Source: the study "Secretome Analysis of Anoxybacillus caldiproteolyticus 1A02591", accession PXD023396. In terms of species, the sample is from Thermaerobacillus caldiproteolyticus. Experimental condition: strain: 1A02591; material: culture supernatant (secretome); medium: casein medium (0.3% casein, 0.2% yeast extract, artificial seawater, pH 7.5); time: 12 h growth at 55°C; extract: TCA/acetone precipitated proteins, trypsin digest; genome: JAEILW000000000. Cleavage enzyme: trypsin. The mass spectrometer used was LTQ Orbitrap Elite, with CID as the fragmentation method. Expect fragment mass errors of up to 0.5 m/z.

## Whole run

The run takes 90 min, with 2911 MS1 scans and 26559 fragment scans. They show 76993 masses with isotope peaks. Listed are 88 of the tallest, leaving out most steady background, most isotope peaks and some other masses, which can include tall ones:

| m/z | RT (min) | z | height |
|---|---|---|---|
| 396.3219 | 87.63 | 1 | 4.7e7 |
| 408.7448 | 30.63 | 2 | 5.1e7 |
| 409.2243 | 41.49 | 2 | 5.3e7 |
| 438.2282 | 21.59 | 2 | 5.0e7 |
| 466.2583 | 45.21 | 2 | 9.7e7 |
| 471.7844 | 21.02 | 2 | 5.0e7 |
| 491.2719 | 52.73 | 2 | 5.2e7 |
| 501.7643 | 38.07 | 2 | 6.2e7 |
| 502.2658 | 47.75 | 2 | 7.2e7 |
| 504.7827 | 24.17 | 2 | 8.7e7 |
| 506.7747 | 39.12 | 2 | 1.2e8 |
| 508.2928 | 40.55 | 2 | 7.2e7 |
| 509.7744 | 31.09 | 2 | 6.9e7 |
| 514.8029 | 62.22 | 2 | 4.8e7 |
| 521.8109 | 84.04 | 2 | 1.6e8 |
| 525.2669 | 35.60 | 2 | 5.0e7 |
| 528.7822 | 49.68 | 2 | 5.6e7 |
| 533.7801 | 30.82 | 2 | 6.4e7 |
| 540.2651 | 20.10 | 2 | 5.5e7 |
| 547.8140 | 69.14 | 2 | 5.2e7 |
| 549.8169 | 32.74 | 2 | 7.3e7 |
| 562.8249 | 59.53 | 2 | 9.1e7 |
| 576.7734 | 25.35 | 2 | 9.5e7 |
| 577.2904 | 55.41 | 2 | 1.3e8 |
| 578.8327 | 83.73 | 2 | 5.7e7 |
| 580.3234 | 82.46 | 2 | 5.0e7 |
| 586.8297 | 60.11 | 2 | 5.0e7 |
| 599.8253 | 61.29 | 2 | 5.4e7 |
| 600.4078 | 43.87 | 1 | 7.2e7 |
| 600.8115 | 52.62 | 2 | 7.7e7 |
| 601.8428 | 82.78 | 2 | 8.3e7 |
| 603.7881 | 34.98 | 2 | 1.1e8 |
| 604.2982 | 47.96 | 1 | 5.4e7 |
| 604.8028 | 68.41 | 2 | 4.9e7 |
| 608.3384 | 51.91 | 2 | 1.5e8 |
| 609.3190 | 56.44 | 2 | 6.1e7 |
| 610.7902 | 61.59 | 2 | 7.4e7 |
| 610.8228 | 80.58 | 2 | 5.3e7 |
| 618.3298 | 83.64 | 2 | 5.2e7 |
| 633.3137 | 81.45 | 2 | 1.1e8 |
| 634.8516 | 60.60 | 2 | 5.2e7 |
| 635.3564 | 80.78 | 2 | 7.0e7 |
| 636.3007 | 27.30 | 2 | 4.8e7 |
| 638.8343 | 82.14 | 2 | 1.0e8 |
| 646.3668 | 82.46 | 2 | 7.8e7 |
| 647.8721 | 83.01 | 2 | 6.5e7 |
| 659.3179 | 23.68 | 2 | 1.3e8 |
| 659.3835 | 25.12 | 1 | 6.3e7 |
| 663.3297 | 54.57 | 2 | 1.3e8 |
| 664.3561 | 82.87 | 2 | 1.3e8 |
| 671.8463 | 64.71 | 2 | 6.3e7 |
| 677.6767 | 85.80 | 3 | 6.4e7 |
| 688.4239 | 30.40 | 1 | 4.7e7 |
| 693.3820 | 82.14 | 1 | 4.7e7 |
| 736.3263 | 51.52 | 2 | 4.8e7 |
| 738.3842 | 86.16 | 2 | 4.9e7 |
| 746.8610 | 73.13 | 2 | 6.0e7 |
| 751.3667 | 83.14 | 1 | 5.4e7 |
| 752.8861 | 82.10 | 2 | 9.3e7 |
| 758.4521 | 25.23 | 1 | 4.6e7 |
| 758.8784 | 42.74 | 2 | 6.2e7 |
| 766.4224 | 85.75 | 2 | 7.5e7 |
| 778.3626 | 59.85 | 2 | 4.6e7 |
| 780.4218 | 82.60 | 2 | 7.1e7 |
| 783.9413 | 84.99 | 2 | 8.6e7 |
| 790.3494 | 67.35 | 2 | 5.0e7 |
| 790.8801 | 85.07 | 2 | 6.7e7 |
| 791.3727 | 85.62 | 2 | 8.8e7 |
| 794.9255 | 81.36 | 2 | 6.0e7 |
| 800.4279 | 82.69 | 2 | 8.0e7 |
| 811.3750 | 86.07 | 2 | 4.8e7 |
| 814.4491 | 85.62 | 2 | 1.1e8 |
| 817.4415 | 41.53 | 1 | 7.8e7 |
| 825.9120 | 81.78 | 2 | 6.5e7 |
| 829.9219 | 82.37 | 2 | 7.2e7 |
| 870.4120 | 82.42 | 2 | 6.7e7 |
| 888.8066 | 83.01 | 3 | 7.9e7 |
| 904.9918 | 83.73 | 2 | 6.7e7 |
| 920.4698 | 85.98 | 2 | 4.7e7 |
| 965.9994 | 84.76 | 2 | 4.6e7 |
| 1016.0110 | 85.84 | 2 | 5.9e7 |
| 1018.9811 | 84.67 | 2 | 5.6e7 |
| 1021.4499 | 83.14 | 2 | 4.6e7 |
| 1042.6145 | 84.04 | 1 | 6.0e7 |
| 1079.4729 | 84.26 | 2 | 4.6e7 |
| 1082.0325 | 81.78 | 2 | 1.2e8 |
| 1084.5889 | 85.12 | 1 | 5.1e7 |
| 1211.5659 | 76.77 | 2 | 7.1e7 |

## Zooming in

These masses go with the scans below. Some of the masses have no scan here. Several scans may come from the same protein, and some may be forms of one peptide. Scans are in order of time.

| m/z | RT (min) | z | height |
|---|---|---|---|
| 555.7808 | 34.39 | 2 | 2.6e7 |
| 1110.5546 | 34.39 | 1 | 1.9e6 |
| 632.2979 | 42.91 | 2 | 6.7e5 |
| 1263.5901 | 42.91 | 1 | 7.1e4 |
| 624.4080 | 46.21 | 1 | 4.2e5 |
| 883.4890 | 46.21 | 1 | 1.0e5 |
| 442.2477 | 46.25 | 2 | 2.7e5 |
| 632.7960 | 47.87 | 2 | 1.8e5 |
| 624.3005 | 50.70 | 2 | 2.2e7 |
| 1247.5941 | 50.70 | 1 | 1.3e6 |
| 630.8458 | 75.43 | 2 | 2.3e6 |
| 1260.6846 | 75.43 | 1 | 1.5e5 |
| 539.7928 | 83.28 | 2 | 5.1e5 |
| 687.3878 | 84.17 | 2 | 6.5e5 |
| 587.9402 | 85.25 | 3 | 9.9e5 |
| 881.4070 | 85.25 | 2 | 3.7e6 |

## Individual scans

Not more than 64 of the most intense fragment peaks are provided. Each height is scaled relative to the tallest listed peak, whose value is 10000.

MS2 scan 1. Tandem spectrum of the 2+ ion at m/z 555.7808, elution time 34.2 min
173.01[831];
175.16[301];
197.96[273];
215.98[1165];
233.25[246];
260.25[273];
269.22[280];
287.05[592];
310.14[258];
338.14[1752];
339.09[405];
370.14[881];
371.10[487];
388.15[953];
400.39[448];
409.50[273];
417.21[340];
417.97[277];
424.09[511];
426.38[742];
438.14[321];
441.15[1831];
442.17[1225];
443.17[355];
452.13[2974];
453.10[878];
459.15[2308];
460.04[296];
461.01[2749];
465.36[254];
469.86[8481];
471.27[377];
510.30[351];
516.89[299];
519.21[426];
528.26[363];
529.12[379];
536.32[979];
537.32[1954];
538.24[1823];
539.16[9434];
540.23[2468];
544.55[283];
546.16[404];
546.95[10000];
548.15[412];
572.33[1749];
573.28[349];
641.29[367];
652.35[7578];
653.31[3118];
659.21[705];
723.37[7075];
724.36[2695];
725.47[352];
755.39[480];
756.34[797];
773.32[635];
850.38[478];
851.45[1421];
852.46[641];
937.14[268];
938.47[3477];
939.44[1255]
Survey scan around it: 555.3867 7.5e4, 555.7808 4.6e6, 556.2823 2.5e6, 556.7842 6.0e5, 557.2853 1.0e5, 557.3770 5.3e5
Ion assignments: 175.16 = y1, 338.14 = y2, 452.13 = y3, 539.16 = y4, 652.35 = y5, 723.37 = y6, 851.45 = y7, 938.47 = y8, 469.86 = y8++, 173.01 = b2, 260.25 = b3, 388.15 = b4, 459.15 = b5, 572.33 = b6, 773.32 = b8, 370.14 = b4-H2O, 441.15 = b5-H2O, 641.29 = b7-H2O, 755.39 = b8-H2O, 756.34 = b8-NH3, 546.95 = prec-H2O++, 453.10 = y3 13C, 460.04 = b5 13C, 540.23 = y4 13C, 573.28 = b6 13C, 653.31 = y5 13C, 724.36 = y6 13C, 852.46 = y7 13C, 939.44 = y8 13C
Candidate: TASQALSNYR (prob. 99%)

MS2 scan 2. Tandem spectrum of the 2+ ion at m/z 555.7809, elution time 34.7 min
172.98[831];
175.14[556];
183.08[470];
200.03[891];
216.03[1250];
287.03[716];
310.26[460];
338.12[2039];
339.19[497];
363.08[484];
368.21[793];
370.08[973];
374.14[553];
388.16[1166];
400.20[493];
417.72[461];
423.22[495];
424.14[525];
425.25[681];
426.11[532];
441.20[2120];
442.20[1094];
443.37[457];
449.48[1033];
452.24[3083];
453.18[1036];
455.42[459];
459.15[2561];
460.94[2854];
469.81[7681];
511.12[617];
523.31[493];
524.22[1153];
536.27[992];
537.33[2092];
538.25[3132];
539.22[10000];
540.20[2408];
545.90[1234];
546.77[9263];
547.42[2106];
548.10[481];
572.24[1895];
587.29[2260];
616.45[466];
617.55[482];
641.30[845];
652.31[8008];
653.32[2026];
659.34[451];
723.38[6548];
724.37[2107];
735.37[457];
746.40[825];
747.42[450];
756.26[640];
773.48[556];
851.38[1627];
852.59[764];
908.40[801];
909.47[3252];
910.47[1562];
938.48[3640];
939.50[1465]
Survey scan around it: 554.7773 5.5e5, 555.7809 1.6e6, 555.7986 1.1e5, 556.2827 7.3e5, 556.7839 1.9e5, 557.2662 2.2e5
The same precursor as scan 1. Shared peaks include that scan's y2, y3, y4, y5, y6, y7, y8 and y8++.
Ion assignments: 175.14 = y1, 338.12 = y2, 452.24 = y3, 539.22 = y4, 652.31 = y5, 723.38 = y6, 851.38 = y7, 938.48 = y8, 469.81 = y8++, 172.98 = b2, 388.16 = b4, 459.15 = b5, 572.24 = b6, 659.34 = b7, 773.48 = b8, 370.08 = b4-H2O, 441.20 = b5-H2O, 641.30 = b7-H2O, 756.26 = b8-NH3, 908.40 = a9, 546.77 = prec-H2O++, 453.18 = y3 13C, 540.20 = y4 13C, 653.32 = y5 13C, 724.37 = y6 13C, 939.50 = y8 13C
Candidate: TASQALSNYR (prob. 99%)

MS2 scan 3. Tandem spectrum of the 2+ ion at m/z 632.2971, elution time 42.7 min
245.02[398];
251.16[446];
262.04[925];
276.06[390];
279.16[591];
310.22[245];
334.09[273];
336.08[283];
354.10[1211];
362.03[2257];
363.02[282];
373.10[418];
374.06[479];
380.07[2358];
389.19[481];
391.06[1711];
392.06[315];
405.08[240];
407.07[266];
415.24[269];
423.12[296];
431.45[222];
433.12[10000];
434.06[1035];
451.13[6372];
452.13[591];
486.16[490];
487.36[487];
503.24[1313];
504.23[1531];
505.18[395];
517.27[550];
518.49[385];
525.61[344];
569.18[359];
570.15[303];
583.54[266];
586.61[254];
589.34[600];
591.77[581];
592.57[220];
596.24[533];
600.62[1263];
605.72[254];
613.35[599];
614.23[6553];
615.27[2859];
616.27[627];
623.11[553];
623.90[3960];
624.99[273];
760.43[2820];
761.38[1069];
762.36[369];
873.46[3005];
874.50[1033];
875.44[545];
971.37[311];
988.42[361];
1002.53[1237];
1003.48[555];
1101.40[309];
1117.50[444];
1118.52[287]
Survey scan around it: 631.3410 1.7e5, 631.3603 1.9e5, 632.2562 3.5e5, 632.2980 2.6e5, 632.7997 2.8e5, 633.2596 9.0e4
Ion assignments: 276.06 = y2, 389.19 = y3, 503.24 = y4, 760.43 = y6, 873.46 = y7, 1002.53 = y8, 262.04 = b2, 391.06 = b3, 504.23 = b4, 988.42 = b8, 1117.50 = b9, 613.35 = y5-H2O, 245.02 = b2-NH3, 373.10 = b3-H2O, 374.06 = b3-NH3, 971.37 = b8-NH3, 392.06 = b3 13C, 505.18 = b4 13C, 874.50 = y7 13C, 1003.48 = y8 13C, 1118.52 = b9 13C
Candidate: M[+15.9949]NELEQNLEK (prob. 99%)

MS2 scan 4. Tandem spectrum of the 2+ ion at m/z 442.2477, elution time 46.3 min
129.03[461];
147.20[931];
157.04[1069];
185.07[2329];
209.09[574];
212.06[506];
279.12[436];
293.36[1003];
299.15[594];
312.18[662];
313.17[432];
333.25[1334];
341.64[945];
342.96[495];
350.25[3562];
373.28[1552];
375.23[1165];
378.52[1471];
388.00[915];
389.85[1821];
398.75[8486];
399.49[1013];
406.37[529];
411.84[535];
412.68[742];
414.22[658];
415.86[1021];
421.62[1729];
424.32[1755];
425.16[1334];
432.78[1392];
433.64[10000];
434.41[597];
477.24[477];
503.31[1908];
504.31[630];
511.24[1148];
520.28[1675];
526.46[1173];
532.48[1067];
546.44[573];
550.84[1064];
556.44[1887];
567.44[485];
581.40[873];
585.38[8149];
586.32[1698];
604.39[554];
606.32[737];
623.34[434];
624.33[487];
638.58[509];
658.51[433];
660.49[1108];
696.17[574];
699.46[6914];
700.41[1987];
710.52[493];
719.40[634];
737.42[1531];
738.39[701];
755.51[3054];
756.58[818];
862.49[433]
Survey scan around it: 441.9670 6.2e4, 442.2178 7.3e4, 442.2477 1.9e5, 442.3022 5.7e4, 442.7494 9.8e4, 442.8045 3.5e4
Ion assignments: 147.20 = y1, 373.28 = y3, 585.38 = y5, 293.36 = y5++, 699.46 = y6, 350.25 = y6++, 398.75 = y7++, 185.07 = b2, 299.15 = b3, 511.24 = b5, 624.33 = b6, 737.42 = b7, 129.03 = y1-H2O, 567.44 = y5-H2O, 606.32 = b6-H2O, 719.40 = b7-H2O, 157.04 = a2, 433.64 = prec-H2O++, 586.32 = y5 13C, 700.41 = y6 13C, 738.39 = b7 13C
Candidate: SPNPDLLK (prob. 99%)

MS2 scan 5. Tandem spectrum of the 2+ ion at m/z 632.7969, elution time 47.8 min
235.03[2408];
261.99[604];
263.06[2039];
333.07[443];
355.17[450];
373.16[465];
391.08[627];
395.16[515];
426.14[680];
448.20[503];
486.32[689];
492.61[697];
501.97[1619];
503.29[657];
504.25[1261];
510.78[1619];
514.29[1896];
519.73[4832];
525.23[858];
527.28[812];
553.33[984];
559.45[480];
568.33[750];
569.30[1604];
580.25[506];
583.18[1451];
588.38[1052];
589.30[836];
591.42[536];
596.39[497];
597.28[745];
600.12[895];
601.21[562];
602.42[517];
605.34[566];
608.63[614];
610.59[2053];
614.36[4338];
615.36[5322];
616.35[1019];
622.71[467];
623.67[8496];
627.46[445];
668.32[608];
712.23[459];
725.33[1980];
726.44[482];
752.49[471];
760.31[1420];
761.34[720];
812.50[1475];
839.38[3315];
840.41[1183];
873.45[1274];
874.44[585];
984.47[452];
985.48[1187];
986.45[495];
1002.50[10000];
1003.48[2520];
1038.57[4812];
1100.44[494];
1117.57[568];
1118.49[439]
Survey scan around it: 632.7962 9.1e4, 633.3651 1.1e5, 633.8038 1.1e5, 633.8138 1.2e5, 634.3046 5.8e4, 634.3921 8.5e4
Ion assignments: 503.29 = y4, 760.31 = y6, 873.45 = y7, 1002.50 = y8, 501.97 = y8++, 261.99 = b2, 391.08 = b3, 504.25 = b4, 1117.57 = b9, 984.47 = y8-H2O, 985.48 = y8-NH3, 373.16 = b3-H2O, 615.36 = b5-H2O, 1100.44 = b9-NH3, 605.34 = a5, 623.67 = prec-H2O++, 616.35 = b5-H2O 13C, 874.44 = y7 13C, 986.45 = y8-NH3 13C, 1003.48 = y8 13C, 1118.49 = b9 13C
Candidate: M[+15.9949]NELEQNLEK selected as M+1 (prob. 95%)

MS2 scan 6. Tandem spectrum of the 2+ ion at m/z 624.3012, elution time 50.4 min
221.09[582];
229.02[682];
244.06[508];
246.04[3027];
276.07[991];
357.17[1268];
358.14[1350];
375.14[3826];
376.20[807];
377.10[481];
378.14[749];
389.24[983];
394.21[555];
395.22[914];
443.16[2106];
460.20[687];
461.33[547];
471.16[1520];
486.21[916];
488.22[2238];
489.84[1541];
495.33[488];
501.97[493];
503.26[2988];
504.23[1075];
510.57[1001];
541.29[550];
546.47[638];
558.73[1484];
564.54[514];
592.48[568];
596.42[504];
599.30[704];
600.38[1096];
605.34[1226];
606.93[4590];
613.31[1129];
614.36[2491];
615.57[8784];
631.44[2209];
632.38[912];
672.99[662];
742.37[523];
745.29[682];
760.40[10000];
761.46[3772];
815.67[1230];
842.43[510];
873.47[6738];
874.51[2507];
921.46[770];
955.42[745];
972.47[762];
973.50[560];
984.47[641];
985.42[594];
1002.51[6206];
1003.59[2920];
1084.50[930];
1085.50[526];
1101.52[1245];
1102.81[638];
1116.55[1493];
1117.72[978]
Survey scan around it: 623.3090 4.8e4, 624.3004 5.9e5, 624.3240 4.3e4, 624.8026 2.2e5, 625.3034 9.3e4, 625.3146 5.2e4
Relative to scan 3, this peptide measures about 15.99 Da lighter. The peaks in common include scan 3's y2, y3, y4, y6, y7 and y8. Moved by the same mass: scan 3's b2 to 246.04, b3 to 375.14, b4 to 488.22, b8 to 972.47, b9 to 1101.52.
Ion assignments: 276.07 = y2, 389.24 = y3, 503.26 = y4, 631.44 = y5, 760.40 = y6, 873.47 = y7, 1002.51 = y8, 501.97 = y8++, 1116.55 = y9, 558.73 = y9++, 246.04 = b2, 375.14 = b3, 488.22 = b4, 745.29 = b6, 972.47 = b8, 1101.52 = b9, 486.21 = y4-NH3, 613.31 = y5-H2O, 614.36 = y5-NH3, 742.37 = y6-H2O, 984.47 = y8-H2O, 229.02 = b2-NH3, 357.17 = b3-H2O, 358.14 = b3-NH3, 471.16 = b4-NH3, 599.30 = b5-H2O, 842.43 = b7-NH3, 955.42 = b8-NH3, 1084.50 = b9-NH3, 460.20 = a4, 615.57 = prec-H2O++, 376.20 = b3 13C, 504.23 = y4 13C, 632.38 = y5 13C, 761.46 = y6 13C, 874.51 = y7 13C, 973.50 = b8 13C, 1003.59 = y8 13C, 1085.50 = b9-NH3 13C, 1117.72 = y9 13C
Candidate: MNELEQNLEK (prob. 99%)

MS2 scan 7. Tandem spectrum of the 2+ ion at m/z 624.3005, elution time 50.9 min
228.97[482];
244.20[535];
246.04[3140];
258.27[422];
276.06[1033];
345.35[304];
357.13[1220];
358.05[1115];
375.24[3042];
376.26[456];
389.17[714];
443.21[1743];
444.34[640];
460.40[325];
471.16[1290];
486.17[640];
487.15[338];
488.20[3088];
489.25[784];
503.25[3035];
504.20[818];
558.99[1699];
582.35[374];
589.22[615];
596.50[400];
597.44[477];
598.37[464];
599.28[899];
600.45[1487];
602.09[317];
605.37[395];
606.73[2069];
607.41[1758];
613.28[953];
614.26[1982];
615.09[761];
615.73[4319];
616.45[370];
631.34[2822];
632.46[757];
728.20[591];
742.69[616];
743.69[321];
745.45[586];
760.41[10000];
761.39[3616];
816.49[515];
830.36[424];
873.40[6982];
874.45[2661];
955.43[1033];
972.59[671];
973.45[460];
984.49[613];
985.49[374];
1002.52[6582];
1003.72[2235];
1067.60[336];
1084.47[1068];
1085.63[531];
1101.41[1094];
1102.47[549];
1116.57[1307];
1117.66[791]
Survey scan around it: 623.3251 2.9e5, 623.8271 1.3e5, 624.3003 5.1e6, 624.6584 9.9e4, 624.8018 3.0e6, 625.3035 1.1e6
Same precursor as scan 6. Recurring here: scan 6's y3, y4, y5, y6, y7, y8, y9 and y9++.
Ion assignments: 276.06 = y2, 389.17 = y3, 503.25 = y4, 631.34 = y5, 760.41 = y6, 873.40 = y7, 1002.52 = y8, 1116.57 = y9, 558.99 = y9++, 246.04 = b2, 375.24 = b3, 488.20 = b4, 745.45 = b6, 1101.41 = b9, 486.17 = y4-NH3, 613.28 = y5-H2O, 614.26 = y5-NH3, 984.49 = y8-H2O, 228.97 = b2-NH3, 357.13 = b3-H2O, 471.16 = b4-NH3, 599.28 = b5-H2O, 728.20 = b6-NH3, 955.43 = b8-NH3, 1084.47 = b9-NH3, 589.22 = a5, 376.26 = b3 13C, 489.25 = b4 13C, 504.20 = y4 13C, 615.09 = y5-NH3 13C, 632.46 = y5 13C, 761.39 = y6 13C, 874.45 = y7 13C, 1003.72 = y8 13C, 1085.63 = b9-NH3 13C, 1102.47 = b9 13C, 1117.66 = y9 13C
Candidate: MNELEQNLEK (prob. 99%)

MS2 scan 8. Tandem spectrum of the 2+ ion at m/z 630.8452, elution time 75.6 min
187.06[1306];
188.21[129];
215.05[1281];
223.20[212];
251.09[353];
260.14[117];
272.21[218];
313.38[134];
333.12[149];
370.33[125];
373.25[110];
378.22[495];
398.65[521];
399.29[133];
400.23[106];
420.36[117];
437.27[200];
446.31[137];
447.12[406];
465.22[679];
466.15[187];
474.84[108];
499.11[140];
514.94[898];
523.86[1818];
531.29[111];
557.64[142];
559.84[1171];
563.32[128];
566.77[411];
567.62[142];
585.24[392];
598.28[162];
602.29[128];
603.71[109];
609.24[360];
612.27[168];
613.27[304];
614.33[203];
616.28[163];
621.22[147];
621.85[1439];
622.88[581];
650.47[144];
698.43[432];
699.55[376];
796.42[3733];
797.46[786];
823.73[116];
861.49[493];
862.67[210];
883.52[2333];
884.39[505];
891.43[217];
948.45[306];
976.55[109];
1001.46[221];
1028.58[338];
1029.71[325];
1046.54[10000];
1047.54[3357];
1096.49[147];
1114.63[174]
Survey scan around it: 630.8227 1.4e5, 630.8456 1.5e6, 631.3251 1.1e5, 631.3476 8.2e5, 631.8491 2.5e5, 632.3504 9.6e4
Against scan 4, the neutral mass is about 377.19 Da heavier. Shared peaks include scan 4's y5 and y7++. Shifted by that mass: scan 4's b6 to 1001.46 (b9 here).
Ion assignments: 585.24 = y5, 796.42 = y7, 398.65 = y7++, 883.52 = y8, 1046.54 = y9, 523.86 = y9++, 215.05 = b2, 378.22 = b3, 465.22 = b4, 1001.46 = b9, 1028.58 = y9-H2O, 514.94 = y9-H2O++, 447.12 = b4-H2O, 187.06 = a2, 437.27 = a4, 621.85 = prec-H2O++, 466.15 = b4 13C, 797.46 = y7 13C, 884.39 = y8 13C, 1047.54 = y9 13C
Candidate: TIYSPNPDLLK (prob. 99%)

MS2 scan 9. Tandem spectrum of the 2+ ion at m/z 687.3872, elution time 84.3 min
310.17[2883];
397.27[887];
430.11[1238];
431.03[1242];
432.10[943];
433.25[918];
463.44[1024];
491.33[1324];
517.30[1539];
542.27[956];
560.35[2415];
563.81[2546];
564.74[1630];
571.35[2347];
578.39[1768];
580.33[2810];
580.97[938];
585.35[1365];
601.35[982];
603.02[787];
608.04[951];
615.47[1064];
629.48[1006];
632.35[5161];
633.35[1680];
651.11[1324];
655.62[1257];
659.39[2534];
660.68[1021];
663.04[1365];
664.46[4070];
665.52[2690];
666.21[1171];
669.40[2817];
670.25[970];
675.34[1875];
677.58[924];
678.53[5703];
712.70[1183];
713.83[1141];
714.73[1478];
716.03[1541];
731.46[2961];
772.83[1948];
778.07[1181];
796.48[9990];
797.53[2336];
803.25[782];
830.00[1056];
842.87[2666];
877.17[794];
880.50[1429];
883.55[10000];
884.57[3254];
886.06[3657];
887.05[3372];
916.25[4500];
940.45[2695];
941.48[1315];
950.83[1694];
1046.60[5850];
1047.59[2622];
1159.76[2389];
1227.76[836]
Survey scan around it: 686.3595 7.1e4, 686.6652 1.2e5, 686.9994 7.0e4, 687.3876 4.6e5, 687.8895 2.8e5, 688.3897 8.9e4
Compared with scan 8, the neutral mass is about 113.08 Da heavier. Recurring here: scan 8's y5, y7, y8 and y9. Shifted by that mass, divided by the ion's charge: scan 8's b3 to 491.33 (b4 here), b4 to 578.39 (b5 here), y9++ to 580.33 (y10++ here).
Ion assignments: 585.35 = y5, 796.48 = y7, 883.55 = y8, 1046.60 = y9, 1159.76 = y10, 580.33 = y10++, 491.33 = b4, 578.39 = b5, 675.34 = b6, 1227.76 = b11, 310.17 = b3-H2O, 560.35 = b5-H2O, 678.53 = prec-H2O++, 797.53 = y7 13C, 884.57 = y8 13C, 1047.59 = y9 13C
Candidate: LTIYSPNPDLLK (prob. 99%)

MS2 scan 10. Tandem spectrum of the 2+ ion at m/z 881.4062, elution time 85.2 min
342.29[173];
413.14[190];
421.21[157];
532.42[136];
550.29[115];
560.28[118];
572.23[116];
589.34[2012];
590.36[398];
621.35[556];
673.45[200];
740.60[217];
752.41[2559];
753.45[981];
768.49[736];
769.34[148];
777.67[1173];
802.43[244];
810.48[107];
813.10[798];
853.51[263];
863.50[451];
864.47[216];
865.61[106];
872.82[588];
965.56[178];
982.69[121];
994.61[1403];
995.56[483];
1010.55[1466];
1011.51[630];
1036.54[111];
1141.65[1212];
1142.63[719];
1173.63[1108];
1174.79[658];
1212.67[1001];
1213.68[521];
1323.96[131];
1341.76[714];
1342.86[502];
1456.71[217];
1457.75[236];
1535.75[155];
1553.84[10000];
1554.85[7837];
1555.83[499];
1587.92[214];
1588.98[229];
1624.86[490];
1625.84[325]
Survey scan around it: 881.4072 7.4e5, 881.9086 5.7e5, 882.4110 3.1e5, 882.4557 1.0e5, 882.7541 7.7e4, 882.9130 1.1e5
Ion assignments: 589.34 = y4, 752.41 = y5, 994.61 = y7, 1141.65 = y8, 1212.67 = y9, 1341.76 = y10, 1456.71 = y11, 1553.84 = y12, 777.67 = y12++, 1624.86 = y13, 813.10 = y13++, 550.29 = b5, 621.35 = b6, 768.49 = b7, 1010.55 = b9, 1173.63 = b10, 1587.92 = b13, 1535.75 = y12-H2O, 853.51 = a8, 590.36 = y4 13C, 753.45 = y5 13C, 769.34 = b7 13C, 995.56 = y7 13C, 1011.51 = b9 13C, 1142.63 = y8 13C, 1174.79 = b10 13C, 1213.68 = y9 13C, 1342.86 = y10 13C, 1457.75 = y11 13C, 1554.85 = y12 13C, 1588.98 = b13 13C, 1625.84 = y13 13C
Candidate: HAPDEAFLEYPMWR (prob. 99%)

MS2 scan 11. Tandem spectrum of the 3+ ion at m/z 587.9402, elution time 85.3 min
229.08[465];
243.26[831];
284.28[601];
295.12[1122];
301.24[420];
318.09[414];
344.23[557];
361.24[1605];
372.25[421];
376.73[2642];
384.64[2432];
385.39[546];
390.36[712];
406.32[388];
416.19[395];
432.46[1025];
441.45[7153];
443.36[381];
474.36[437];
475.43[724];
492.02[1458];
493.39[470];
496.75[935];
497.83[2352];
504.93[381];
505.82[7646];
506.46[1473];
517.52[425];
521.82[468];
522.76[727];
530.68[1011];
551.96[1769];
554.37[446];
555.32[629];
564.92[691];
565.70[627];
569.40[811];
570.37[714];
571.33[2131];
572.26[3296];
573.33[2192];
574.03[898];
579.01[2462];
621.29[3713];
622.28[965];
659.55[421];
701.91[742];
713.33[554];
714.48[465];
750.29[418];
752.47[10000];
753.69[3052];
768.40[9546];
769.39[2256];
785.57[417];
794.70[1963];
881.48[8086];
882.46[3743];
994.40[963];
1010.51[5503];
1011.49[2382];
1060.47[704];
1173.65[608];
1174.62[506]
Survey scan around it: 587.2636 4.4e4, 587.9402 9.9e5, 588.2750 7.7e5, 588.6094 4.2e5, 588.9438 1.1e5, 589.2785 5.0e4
Same neutral mass as scan 10, in a different charge state and at about the same time. Shared peaks include scan 10's b6, b7, b9, b10, y5 and y7.
Ion assignments: 361.24 = y2, 295.12 = y4++, 752.47 = y5, 376.73 = y5++, 994.40 = y7, 497.83 = y7++, 621.29 = b6, 768.40 = b7, 384.64 = b7++, 441.45 = b8++, 1010.51 = b9, 505.82 = b9++, 1173.65 = b10, 794.70 = b13++, 344.23 = y2-NH3, 474.36 = y3-H2O, 432.46 = b8-H2O++, 496.75 = b9-H2O++, 571.33 = y8++ or y4-H2O, 881.48 = y6 or b8, 622.28 = b6 13C, 769.39 = b7 13C, 1011.49 = b9 13C, 1174.62 = b10 13C
Candidate: HAPDEAFLEYPMWR (prob. 99%)

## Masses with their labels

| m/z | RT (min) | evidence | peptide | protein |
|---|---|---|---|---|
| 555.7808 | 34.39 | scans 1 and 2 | TASQALSNYR | Aminopeptidase (A0A7W0C037) |
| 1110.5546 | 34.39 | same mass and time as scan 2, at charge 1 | TASQALSNYR | Aminopeptidase (A0A7W0C037) |
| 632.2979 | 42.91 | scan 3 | M[+15.9949]NELEQNLEK | Aminopeptidase (A0A7W0C037) |
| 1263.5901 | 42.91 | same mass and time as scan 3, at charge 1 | M[+15.9949]NELEQNLEK | Aminopeptidase (A0A7W0C037) |
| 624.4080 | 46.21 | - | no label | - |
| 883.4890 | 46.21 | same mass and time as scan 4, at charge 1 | SPNPDLLK | Aminopeptidase (A0A7W0C037) |
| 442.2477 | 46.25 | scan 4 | SPNPDLLK | Aminopeptidase (A0A7W0C037) |
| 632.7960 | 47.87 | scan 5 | M[+15.9949]NELEQNLEK selected as M+1 | Aminopeptidase (A0A7W0C037) |
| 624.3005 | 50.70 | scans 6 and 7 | MNELEQNLEK | Aminopeptidase (A0A7W0C037) |
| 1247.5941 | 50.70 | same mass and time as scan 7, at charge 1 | MNELEQNLEK | Aminopeptidase (A0A7W0C037) |
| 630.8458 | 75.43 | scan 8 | TIYSPNPDLLK | Aminopeptidase (A0A7W0C037) |
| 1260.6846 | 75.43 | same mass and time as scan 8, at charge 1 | TIYSPNPDLLK | Aminopeptidase (A0A7W0C037) |
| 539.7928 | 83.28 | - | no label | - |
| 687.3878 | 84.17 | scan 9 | LTIYSPNPDLLK | Aminopeptidase (A0A7W0C037) |
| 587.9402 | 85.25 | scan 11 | HAPDEAFLEYPMWR | Aminopeptidase (A0A7W0C037) |
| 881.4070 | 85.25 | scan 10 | HAPDEAFLEYPMWR | Aminopeptidase (A0A7W0C037) |

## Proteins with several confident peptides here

- Scans 1, 2, 3, 4, 5, 6, 7, 8, 9, 10 and 11: 6 peptides of Aminopeptidase (HNR31_001884, A0A7W0C037, Thermaerobacillus caldiproteolyticus). These scans cover residues 1-10, 71-84, 99-110 and 123-132 of its 413 residues.